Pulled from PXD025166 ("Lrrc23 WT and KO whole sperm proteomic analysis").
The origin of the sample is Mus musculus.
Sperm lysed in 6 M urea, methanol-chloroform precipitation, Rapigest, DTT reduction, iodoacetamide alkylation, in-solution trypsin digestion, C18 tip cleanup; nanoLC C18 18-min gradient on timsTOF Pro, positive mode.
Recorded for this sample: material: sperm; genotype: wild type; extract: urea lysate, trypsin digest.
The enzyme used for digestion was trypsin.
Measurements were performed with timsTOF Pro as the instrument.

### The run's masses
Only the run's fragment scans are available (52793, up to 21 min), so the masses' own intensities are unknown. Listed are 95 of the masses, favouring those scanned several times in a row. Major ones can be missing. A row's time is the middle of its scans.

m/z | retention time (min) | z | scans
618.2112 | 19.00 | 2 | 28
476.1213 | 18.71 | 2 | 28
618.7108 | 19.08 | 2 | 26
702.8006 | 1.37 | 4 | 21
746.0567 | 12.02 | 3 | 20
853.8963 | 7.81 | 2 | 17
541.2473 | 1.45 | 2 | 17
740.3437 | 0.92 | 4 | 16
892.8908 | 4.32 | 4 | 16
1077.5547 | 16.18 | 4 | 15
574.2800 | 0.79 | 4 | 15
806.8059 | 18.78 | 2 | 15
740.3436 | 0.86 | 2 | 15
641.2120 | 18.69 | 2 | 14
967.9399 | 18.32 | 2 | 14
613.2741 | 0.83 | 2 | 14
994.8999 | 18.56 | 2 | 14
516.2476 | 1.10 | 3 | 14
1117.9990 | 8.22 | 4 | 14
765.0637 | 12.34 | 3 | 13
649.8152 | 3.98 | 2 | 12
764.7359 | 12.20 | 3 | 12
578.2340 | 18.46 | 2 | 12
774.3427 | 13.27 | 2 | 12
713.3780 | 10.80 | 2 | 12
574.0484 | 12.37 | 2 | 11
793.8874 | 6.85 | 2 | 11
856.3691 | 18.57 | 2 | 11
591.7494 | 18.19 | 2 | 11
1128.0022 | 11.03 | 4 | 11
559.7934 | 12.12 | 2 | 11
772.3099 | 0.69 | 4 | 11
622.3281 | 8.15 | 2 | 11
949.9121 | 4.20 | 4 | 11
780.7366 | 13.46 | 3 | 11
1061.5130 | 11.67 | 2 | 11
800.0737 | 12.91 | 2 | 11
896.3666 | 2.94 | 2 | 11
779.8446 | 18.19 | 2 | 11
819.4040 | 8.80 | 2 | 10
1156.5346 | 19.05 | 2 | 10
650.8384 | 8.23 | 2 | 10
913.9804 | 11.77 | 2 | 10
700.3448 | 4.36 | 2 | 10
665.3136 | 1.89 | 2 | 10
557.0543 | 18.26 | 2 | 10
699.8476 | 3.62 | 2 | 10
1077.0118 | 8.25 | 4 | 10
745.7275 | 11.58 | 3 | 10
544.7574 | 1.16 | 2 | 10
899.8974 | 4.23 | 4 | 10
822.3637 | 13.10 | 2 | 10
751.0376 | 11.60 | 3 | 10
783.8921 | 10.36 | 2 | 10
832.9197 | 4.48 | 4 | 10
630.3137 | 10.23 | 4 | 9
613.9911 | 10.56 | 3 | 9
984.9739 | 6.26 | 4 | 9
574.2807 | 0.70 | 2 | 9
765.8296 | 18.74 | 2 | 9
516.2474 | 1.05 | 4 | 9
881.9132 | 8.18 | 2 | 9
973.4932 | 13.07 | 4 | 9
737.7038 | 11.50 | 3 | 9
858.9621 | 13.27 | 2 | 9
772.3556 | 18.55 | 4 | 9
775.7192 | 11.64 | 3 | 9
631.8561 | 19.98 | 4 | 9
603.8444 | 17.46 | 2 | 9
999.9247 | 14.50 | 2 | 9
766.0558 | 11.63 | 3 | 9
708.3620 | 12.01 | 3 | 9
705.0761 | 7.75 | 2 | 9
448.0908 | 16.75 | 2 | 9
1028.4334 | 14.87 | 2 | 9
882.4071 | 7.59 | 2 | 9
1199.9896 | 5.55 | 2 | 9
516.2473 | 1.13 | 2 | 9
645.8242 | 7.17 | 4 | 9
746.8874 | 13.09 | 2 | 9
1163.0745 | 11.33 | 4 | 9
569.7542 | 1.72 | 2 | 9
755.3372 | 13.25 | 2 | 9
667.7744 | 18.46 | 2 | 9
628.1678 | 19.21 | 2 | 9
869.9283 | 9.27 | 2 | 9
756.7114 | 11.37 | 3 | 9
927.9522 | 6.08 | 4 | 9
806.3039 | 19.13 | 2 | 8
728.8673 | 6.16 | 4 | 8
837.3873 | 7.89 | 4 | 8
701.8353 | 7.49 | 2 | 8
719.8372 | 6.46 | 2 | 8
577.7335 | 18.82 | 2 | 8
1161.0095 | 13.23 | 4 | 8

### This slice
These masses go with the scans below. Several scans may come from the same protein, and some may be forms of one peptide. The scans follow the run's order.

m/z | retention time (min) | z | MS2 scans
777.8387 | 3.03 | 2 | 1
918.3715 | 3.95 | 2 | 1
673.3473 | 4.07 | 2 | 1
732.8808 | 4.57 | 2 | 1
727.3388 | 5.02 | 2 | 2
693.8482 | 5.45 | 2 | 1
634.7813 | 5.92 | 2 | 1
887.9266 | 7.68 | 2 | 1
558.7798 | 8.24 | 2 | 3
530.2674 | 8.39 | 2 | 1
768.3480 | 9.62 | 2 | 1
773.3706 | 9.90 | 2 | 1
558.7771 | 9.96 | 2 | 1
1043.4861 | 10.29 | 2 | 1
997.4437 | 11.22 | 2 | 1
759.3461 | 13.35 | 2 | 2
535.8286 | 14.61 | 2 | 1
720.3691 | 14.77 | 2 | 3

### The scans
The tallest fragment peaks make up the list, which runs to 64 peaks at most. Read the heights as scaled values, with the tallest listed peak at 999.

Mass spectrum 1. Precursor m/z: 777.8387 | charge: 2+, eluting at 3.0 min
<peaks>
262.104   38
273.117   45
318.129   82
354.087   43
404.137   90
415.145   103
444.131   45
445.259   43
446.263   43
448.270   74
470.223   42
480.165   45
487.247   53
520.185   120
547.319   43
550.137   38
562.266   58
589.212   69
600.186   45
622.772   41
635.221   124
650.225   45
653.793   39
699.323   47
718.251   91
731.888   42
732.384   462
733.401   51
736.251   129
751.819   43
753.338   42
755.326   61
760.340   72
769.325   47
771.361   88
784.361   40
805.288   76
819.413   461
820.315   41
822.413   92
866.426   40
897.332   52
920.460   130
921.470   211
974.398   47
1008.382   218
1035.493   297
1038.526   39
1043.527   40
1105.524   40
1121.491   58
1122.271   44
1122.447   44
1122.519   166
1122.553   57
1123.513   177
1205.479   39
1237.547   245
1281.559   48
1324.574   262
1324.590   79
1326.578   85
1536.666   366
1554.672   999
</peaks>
Likeliest peptide: TESDSDTSGQTLE(cam)K 0.70
From: Sperm mitochondrial-associated cysteine-rich protein (Smcp, P15265), if the peptide is right
Interpreted peaks: 1554.672 (precursor); 732.384 (y6); 819.413 (y7); 1035.493 (y9); 1237.547 (y11); 1008.382 (b10); 1123.513 (y10 isotope); 1122.519 (y10); 920.460 (y8); 736.251 (b7); 635.221 (b6); 520.185 (b5); 415.145 (b4-H2O); 718.251 (b7-H2O); 318.129 (b3); 1324.590 (y12); 805.288 (b8-H2O); 769.325 (precursor-NH3++); 273.117 (internal SGQ); 446.263 (y3); 547.319 (y4); 653.793 (y12-H2O++); 1205.479 (b12-NH3)

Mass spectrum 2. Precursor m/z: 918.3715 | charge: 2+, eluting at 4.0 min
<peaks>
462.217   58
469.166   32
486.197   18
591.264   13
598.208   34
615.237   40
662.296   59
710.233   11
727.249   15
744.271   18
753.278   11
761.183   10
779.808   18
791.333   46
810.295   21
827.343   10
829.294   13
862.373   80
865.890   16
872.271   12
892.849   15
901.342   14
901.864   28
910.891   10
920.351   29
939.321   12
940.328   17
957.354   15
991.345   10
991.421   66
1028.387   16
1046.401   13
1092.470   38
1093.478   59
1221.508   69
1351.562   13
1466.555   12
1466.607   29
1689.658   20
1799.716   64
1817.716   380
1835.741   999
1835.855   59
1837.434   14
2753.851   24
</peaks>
Likeliest peptide: QNQDEETEAEAEEADK 0.99
From: IQ domain-containing protein F3 (Iqcf3, Q9D498)
Interpreted peaks: 1835.741 (precursor); 862.373 (y8); 1221.508 (y11); 991.421 (y9); 662.296 (y6); 462.217 (y4); 791.333 (y7); 615.237 (b5); 1092.470 (y10); 598.208 (b5-NH3); 469.166 (b4-NH3); 1689.658 (b15); 744.271 (b6); 486.197 (b4); 1028.387 (b9-NH3); 727.249 (b6-NH3); 957.354 (b8-NH3); 591.264 (y5)

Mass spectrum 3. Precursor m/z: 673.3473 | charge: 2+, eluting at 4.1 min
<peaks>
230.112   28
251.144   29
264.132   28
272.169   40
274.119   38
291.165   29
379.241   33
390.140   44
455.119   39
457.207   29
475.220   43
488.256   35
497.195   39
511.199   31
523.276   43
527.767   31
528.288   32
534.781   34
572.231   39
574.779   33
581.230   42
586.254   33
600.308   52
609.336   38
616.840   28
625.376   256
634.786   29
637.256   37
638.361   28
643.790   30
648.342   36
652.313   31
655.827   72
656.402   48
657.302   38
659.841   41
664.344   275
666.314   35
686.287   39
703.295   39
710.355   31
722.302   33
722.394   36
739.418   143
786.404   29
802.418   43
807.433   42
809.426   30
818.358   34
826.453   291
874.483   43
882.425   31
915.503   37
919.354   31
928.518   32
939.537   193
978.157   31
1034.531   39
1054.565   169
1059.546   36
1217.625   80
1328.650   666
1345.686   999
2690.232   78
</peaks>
Likeliest peptide: QYDISNPQKPR 0.99
From: Selenium-binding protein 2 (Selenbp2, Q63836) (or a close relative)
Interpreted peaks: 1345.686 (precursor); 826.453 (y7); 664.344 (precursor-H2O++); 625.376 (y5); 939.537 (y8); 1054.565 (y9); 739.418 (y6); 1217.625 (y10); 600.308 (y10-H2O++); 272.169 (y2); 703.295 (b6-H2O); 274.119 (b2-H2O); 722.394 (y6-NH3); 818.358 (b7); 809.426 (y7-NH3); 264.132 (a2)

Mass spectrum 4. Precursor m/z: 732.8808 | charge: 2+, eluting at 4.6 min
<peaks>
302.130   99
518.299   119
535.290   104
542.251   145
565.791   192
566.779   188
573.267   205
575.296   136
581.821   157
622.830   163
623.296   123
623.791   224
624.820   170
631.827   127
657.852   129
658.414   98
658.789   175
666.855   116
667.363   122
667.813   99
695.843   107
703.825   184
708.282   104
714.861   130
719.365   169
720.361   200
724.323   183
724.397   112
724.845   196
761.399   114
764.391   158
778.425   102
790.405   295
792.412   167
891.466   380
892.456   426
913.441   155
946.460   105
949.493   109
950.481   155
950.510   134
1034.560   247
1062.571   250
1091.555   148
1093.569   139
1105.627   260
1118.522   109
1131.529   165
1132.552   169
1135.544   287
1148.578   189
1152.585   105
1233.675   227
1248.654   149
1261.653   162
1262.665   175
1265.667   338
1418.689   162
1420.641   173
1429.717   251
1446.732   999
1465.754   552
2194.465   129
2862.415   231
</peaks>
Likeliest peptide: QAPVRPEQGQGLAN 0.99
From: RIKEN cDNA 4930544G11 gene (4930544G11Rik, Q9CR99)
Interpreted peaks: 1265.667 (y12); 1233.675 (a12); 565.791 (b11-H2O++); 1148.578 (b11); 1262.665 (b12 isotope); 624.820 (y12-NH3++); 622.830 (b12-NH3++); 1261.653 (b12); 913.441 (y9); 1248.654 (y12-NH3); 1091.555 (b10); 542.251 (y6-NH3); 657.852 (b13-H2O++); 667.363 (b13++ isotope); 666.855 (b13++); 761.399 (b7-NH3); 946.460 (b9-NH3); 535.290 (b5-NH3); 778.425 (b7)

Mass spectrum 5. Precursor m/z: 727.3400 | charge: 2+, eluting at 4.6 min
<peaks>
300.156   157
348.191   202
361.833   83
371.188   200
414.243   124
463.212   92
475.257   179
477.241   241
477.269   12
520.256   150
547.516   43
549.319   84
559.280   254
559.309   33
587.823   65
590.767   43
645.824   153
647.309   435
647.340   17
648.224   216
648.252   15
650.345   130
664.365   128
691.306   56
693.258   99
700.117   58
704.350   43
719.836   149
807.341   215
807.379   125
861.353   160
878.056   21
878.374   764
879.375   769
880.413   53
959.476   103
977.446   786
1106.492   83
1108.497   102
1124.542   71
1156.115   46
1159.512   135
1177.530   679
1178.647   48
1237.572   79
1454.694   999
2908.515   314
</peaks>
Likeliest peptide: YLAEVAC(cam)GDD(cam)RK 0.65
From: 14-3-3 protein theta (Ywhaq, P68254), if the peptide is right
Interpreted peaks: 977.446 (y8); 879.375 (y7 isotope); 878.374 (y7); 1177.530 (y10); 647.309 (y5); 477.241 (b4); 807.341 (y6); 348.191 (b3); 475.257 (y3); 861.353 (y7-NH3); 300.156 (internal AEV); 1159.512 (y10-H2O); 807.379 (b7); 1106.492 (y9); 647.340 (b6)

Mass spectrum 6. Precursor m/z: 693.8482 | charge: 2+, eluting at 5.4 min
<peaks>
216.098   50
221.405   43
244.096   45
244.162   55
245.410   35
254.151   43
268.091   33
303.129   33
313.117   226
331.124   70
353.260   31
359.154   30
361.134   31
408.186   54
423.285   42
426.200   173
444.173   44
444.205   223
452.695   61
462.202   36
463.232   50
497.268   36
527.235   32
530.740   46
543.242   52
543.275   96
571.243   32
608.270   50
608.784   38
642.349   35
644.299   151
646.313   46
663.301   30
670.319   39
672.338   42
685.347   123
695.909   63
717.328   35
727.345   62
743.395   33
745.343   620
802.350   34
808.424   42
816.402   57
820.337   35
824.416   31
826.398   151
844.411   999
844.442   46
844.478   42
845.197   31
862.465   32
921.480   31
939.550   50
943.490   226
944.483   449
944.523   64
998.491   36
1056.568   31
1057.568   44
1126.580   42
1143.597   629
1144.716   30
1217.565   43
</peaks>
Likeliest peptide: (cam)-DASLVVTTSGDHK 0.55 / D(cam)ASLVVTTSGDHK 0.15
Same sequence; the site is what is uncertain.
From: Angio-associated migratory cell protein (Aamp, J3QN89), if the peptide is right
Interpreted peaks for the leading candidate: 844.411 (y8); 1143.597 (y11); 745.343 (y7); 313.117 (b3-H2O); 943.490 (y9); 444.205 (b4); 426.200 (b4-H2O); 644.299 (y6); 826.398 (y8-H2O); 543.275 (b5); 331.124 (b3); 727.345 (y7-H2O); 543.242 (y5); 216.098 (a2); 463.232 (y9-H2O++); 844.442 (b8); 244.096 (b2); 1126.580 (y11-NH3); 642.349 (b6); 743.395 (b7); 303.129 (a3); 1056.568 (y10); 361.134 (internal TSGD)

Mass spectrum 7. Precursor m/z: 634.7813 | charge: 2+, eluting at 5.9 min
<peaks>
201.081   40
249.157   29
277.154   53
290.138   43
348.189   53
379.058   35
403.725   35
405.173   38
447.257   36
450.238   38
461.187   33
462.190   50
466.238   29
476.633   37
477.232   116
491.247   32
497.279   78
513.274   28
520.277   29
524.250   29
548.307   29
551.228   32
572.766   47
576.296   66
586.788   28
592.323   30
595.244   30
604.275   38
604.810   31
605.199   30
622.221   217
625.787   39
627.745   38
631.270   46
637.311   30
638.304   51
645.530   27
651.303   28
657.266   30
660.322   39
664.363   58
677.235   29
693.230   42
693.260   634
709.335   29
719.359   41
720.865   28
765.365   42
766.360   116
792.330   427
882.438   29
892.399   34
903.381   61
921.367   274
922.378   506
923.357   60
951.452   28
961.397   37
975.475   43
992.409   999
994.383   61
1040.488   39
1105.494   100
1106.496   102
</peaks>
Likeliest peptide: YLAEVAC(cam)GDDR 0.99
From: 14-3-3 protein theta (Ywhaq, P68254)
Interpreted peaks: 992.409 (y9); 693.260 (y6); 792.330 (y7); 921.367 (y8); 622.221 (y5); 477.232 (b4); 1106.496 (y10 isotope); 1105.494 (y10); 576.296 (b5); 277.154 (b2); 348.189 (b3); 462.190 (y4); 405.173 (y3); 961.397 (b9-H2O); 461.187 (y8++); 605.199 (y5-NH3); 249.157 (a2); 548.307 (a5)

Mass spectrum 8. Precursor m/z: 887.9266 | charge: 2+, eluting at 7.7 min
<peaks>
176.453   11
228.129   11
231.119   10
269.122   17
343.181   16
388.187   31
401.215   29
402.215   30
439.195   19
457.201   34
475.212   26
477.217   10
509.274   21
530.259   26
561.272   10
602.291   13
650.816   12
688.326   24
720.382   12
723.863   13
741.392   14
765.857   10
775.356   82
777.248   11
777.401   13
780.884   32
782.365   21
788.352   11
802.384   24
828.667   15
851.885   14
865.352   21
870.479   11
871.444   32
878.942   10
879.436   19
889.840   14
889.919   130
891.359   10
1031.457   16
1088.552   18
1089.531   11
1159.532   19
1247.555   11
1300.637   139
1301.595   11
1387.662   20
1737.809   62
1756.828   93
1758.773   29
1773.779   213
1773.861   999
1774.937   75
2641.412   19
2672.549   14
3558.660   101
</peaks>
Likeliest peptide: (cam)-GTATSPDTVISSAEPER 0.70
From: Coiled-coil domain-containing protein 54 (Ccdc54, Q9DAL3), if the peptide is right
Interpreted peaks: 1300.637 (y12); 775.356 (y7); 457.201 (b5-H2O); 388.187 (b4); 401.215 (y3); 475.212 (b5); 530.259 (y4); 688.326 (y6); 1387.662 (y13); 1088.552 (y10); 269.122 (b3-H2O); 602.291 (y11++); 650.816 (y12++); 788.352 (b8)

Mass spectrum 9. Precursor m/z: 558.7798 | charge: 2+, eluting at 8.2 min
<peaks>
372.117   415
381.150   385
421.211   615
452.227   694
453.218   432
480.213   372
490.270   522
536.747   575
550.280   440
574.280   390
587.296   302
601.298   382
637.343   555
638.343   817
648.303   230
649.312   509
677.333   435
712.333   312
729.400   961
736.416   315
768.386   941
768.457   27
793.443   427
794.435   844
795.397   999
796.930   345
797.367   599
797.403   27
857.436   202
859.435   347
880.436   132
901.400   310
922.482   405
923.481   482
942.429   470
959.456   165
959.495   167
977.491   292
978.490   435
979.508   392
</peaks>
Likeliest peptide: (cam)-HEGVPAFFR 0.60 / H(cam)EGVPAFFR 0.10
Same sequence; the site is what is uncertain.
From: ADP/ATP translocase 4 (Slc25a31, Q3V132), if the peptide is right
Interpreted peaks for the leading candidate: 452.227 (y3-NH3); 637.343 (y5); 942.429 (b8); 550.280 (precursor-NH3++); 793.443 (y7); 922.482 (y8); 381.150 (b3); 480.213 (b4); 736.416 (y6); 648.303 (b6)

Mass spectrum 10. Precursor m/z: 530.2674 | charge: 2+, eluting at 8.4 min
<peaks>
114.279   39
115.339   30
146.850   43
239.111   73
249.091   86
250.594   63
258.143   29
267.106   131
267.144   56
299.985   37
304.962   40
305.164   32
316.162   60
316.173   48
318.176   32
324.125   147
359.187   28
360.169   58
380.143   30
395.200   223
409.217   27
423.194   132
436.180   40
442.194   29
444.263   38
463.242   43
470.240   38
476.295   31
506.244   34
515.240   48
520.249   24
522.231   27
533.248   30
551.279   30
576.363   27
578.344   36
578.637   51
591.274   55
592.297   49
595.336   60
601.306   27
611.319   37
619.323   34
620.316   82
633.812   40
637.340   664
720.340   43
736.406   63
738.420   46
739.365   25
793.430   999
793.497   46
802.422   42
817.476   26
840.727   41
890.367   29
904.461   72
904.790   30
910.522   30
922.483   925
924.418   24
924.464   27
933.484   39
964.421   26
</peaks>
Likeliest peptide: HEGVPAFFR 0.99
From: ADP/ATP translocase 4 (Slc25a31, Q3V132)
Interpreted peaks: 793.430 (y7); 922.483 (y8); 637.340 (y5); 395.200 (a4); 324.125 (b3); 423.194 (b4); 267.106 (b2); 249.091 (b2-H2O); 620.316 (y5-NH3); 239.111 (a2); 904.461 (y8-H2O); 736.406 (y6); 316.162 (internal PAF); 591.274 (b6); 720.340 (b7-H2O); 305.164 (y2-NH3); 520.249 (b5)

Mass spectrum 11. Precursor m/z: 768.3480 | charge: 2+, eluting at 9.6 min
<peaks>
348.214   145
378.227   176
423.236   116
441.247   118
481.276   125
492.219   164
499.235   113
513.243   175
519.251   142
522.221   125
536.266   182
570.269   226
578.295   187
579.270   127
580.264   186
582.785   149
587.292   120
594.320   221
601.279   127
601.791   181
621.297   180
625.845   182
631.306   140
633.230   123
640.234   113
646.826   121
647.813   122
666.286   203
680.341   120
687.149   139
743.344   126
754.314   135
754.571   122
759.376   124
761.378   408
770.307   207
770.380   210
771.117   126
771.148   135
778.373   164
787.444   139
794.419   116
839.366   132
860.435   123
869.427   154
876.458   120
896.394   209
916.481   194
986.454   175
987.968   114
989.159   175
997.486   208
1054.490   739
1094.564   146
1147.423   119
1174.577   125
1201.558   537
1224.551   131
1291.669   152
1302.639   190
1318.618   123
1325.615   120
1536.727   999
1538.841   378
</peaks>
Likeliest peptide: FLHDPSATQGFVGC(cam) 0.65
From: Selenium-binding protein 2 (Selenbp2, Q63836) (or a close relative), if the peptide is right
Interpreted peaks: 1054.490 (b10); 1201.558 (b11); 997.486 (b9); 513.243 (b4); 869.427 (b8); 839.366 (y8); 601.279 (b11++); 499.235 (b9++)

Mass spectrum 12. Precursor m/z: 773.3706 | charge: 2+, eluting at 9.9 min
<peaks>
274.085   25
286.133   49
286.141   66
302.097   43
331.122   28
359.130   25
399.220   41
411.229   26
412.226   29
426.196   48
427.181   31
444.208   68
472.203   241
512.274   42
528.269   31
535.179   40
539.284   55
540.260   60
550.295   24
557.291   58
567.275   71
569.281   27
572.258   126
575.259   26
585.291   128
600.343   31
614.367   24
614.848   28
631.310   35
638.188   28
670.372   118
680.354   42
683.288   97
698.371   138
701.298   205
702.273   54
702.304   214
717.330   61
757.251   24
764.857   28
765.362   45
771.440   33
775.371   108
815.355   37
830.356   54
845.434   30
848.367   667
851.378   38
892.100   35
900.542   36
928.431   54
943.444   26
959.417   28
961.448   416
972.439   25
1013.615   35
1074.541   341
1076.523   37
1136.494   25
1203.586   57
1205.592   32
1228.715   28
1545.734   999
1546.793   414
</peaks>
Likeliest peptide: LGDGELLFEC(cam)AGHK 0.99
From: Angio-associated migratory cell protein (Aamp, J3QN89)
Interpreted peaks: 1545.734 (precursor); 848.367 (y7); 961.448 (y8); 1074.541 (y9); 472.203 (b5); 701.298 (y6); 698.371 (b7); 585.291 (b6); 572.258 (y5); 670.372 (a7); 683.288 (y6-H2O); 567.275 (b6-H2O); 444.208 (a5); 286.141 (b3); 557.291 (a6); 1203.586 (y10); 830.356 (y7-H2O); 765.362 (precursor-NH3++ isotope); 302.097 (internal DGE); 680.354 (b7-H2O); 845.434 (b8); 412.226 (y4); 764.857 (precursor-NH3++); 943.444 (y8-H2O)

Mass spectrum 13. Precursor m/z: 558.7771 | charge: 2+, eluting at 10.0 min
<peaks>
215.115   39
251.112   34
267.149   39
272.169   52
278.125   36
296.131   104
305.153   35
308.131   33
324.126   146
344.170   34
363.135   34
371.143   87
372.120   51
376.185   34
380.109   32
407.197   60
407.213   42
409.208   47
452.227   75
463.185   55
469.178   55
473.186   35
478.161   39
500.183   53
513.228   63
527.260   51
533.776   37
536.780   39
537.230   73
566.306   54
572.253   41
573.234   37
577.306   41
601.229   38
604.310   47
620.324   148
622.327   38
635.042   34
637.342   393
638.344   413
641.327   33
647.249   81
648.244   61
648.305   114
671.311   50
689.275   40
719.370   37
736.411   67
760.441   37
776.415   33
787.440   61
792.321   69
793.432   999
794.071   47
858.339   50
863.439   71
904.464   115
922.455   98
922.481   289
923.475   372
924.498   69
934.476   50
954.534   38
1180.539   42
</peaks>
Compared with scan 10, this peptide measures about 57.02 Da heavier. The peaks in common include that scan's y5, y6, y7 and y8. Moved by the same mass: that scan's b2 to 324.126, b6 to 648.305.
Likeliest peptide: (cam)-HEGVPAFFR 0.65 / H(cam)EGVPAFFR 0.25
Same sequence; the site is what is uncertain.
From: ADP/ATP translocase 4 (Slc25a31, Q3V132)
Interpreted peaks for the leading candidate: 793.432 (y7); 637.342 (y5); 922.481 (y8); 324.126 (b2); 904.464 (y8-H2O); 648.305 (b6); 296.131 (a2); 452.227 (y3-NH3); 736.411 (y6); 363.135 (b3-H2O)

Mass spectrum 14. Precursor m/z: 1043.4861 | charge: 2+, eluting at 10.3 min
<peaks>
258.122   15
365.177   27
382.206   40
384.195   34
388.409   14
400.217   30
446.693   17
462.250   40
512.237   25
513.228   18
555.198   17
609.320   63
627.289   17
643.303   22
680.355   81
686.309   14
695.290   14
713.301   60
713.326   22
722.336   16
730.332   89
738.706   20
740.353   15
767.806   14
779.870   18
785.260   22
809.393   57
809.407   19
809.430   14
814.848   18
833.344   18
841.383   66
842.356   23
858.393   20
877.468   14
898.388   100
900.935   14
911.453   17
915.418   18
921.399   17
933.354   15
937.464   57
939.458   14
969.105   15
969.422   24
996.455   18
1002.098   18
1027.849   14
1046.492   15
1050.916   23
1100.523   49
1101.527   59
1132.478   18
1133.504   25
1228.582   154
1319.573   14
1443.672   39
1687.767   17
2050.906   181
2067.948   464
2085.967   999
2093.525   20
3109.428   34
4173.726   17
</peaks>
Likeliest peptide: (cam)-QTIENSQGAYQEAFDISK 0.70
From: 14-3-3 protein theta (Ywhaq, P68254), if the peptide is right
Interpreted peaks: 2085.967 (precursor); 1228.582 (y11); 898.388 (b8-NH3); 730.332 (b6); 680.355 (y6); 841.383 (b7-NH3); 609.320 (y5); 713.301 (b6-NH3); 1101.527 (y9 isotope); 937.464 (y8); 1100.523 (y9); 382.206 (b3-H2O); 462.250 (y4); 1443.672 (y13); 400.217 (b3); 512.237 (b4-NH3); 969.422 (b9-NH3); 713.326 (y13-H2O++); 643.303 (b5); 858.393 (b7); 809.407 (y7); 915.418 (b8); 1132.478 (b10-NH3); 722.336 (y13++)

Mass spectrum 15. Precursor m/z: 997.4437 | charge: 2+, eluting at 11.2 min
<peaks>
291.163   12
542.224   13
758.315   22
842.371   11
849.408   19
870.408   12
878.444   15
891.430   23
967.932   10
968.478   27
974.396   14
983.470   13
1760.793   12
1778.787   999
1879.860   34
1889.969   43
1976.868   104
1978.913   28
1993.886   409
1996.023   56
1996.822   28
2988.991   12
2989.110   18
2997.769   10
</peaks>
Likeliest peptide: NTPPTM(cam)DTDGSYFLYSK 0.20 / NTPPTMDTD(cam)GSYFLYSK 0.05 / NTPPTMD(cam)TDGSYFLYSK 0.05
Same sequence; the site is what is uncertain.
Interpreted peaks for the leading candidate: 1778.787 (y15); 1993.886 (precursor); 1879.860 (y16); 1760.793 (y15-H2O)

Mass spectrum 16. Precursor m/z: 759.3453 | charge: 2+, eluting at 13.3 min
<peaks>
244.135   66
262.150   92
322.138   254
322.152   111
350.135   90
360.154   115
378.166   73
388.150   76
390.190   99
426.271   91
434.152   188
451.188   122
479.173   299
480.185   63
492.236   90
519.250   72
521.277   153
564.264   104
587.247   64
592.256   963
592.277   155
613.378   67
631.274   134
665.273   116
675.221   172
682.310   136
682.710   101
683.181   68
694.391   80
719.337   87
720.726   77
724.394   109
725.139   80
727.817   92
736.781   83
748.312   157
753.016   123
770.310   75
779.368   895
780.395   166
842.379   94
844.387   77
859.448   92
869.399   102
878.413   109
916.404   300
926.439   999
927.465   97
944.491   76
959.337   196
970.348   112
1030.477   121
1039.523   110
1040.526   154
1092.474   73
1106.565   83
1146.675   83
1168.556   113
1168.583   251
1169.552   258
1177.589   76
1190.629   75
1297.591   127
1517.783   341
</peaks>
Likeliest peptide: (cam)-YEELFPAFSDSR 0.90
From: Alpha-soluble NSF attachment protein (Napa, Q9DB05)
Interpreted peaks: 926.439 (y8); 592.256 (b4); 779.368 (y7); 479.173 (b3); 322.138 (a2); 682.310 (y6); 1297.591 (y11); 451.188 (a3); 360.154 (y3-NH3); 1168.556 (y10); 1039.523 (y9); 564.264 (a4); 390.190 (y7++); 262.150 (y2); 350.135 (b2)

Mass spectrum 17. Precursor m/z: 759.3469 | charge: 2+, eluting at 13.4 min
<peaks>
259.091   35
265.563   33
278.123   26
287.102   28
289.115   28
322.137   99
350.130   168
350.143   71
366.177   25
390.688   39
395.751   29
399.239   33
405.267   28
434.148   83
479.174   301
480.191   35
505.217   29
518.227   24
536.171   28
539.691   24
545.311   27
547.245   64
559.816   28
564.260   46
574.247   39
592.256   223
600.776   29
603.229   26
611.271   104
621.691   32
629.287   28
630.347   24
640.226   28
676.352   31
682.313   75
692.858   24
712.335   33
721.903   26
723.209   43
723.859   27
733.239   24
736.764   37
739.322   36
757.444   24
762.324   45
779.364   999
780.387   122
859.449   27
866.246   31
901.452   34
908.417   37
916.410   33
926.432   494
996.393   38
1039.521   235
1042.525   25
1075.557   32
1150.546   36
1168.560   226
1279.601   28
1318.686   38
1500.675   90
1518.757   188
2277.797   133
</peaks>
The same precursor as scan 16 and at about the same time. Shared peaks include scan 16's b2, b3, b4, y6, y7, y8, y9 and y10.
Likeliest peptide: (cam)-YEELFPAFSDSR 0.65
From: Alpha-soluble NSF attachment protein (Napa, Q9DB05), if the peptide is right
Interpreted peaks: 779.364 (y7); 926.432 (y8); 479.174 (b3); 1039.521 (y9); 1168.560 (y10); 592.256 (b4); 350.130 (b2); 611.271 (y5); 322.137 (a2); 682.313 (y6); 564.260 (a4); 762.324 (y7-NH3); 574.247 (b4-H2O); 908.417 (y8-H2O); 1150.546 (y10-H2O); 739.322 (b5); 259.091 (internal EE); 1279.601 (y11-H2O)

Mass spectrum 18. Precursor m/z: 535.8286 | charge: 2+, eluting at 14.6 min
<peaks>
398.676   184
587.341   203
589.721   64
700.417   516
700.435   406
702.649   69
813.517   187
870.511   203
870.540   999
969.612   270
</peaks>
Likeliest peptide: TVGILDLALR 0.99
From: Dynein axonemal heavy chain 12 (Dnah12, Q3V0Q1)
Interpreted peaks: 870.540 (y8); 700.435 (y6); 969.612 (y9); 813.517 (y7)

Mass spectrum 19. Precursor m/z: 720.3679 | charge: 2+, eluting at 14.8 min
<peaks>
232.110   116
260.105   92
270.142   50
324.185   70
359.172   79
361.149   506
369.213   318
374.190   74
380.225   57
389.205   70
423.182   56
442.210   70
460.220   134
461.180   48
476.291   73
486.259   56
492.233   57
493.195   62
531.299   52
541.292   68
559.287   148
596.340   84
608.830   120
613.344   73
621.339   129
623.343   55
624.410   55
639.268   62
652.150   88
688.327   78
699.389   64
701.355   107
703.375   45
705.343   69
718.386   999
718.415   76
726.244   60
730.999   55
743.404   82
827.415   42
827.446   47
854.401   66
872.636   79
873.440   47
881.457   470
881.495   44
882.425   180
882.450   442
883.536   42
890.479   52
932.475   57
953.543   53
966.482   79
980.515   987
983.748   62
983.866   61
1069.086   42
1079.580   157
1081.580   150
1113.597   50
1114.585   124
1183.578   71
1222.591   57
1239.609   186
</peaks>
Likeliest peptide: SLC(cam)VVYPLDFAR 0.99
From: ADP/ATP translocase 4 (Slc25a31, Q3V132)
Interpreted peaks: 718.386 (y6); 980.515 (y8); 361.149 (b3); 881.457 (y7); 1239.609 (y10); 1079.580 (y9); 559.287 (b5); 460.220 (b4); 621.339 (y5); 232.110 (internal C(cam)V-CO); 701.355 (y6-NH3); 260.105 (internal C(cam)V); 359.172 (internal C(cam)VV); 442.210 (b4-H2O); 932.475 (b8); 1222.591 (y10-NH3); 531.299 (y9-H2O++)

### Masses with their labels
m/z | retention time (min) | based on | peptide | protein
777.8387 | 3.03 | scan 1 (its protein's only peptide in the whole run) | TESDSDTSGQTLE(cam)K (uncertain) | Smcp, if the peptide is right (rests on one peptide)
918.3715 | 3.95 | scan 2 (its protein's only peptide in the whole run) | QNQDEETEAEAEEADK | Iqcf3 (rests on one peptide)
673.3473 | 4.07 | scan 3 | QYDISNPQKPR | Selenbp2 (or a close relative)
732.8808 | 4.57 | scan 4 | QAPVRPEQGQGLAN | RIKEN cDNA 4930544G11 gene (Q9CR99)
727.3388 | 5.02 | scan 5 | YLAEVAC(cam)GDD(cam)RK (uncertain) | Ywhaq, if the peptide is right
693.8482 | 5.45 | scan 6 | (cam)-DASLVVTTSGDHK (uncertain) | Aamp, if the peptide is right
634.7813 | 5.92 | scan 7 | YLAEVAC(cam)GDDR | Ywhaq
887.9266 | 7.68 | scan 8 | (cam)-GTATSPDTVISSAEPER (uncertain) | Ccdc54, if the peptide is right
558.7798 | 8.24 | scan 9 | (cam)-HEGVPAFFR (uncertain) | Slc25a31, if the peptide is right
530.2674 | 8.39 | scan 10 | HEGVPAFFR | Slc25a31
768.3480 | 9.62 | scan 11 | FLHDPSATQGFVGC(cam) (uncertain) | Selenbp2 (or a close relative), if the peptide is right
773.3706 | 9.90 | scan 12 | LGDGELLFEC(cam)AGHK | Aamp
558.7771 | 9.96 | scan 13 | (cam)-HEGVPAFFR (site uncertain) | Slc25a31
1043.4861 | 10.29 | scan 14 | (cam)-QTIENSQGAYQEAFDISK (uncertain) | Ywhaq, if the peptide is right
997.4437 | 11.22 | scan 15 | NTPPTM(cam)DTDGSYFLYSK (only a guess) | -
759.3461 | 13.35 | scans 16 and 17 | (cam)-YEELFPAFSDSR | Napa
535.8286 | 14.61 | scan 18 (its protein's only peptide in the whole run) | TVGILDLALR | Dnah12 (rests on one peptide)
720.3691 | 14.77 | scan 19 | SLC(cam)VVYPLDFAR | Slc25a31

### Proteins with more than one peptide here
- Scans 10, 13 and 19: 2 peptides of ADP/ATP translocase 4 (Slc25a31, Q3V132). These scans cover residues 140-151 and 275-283 of its 320 residues. Scan 9 may belong here too.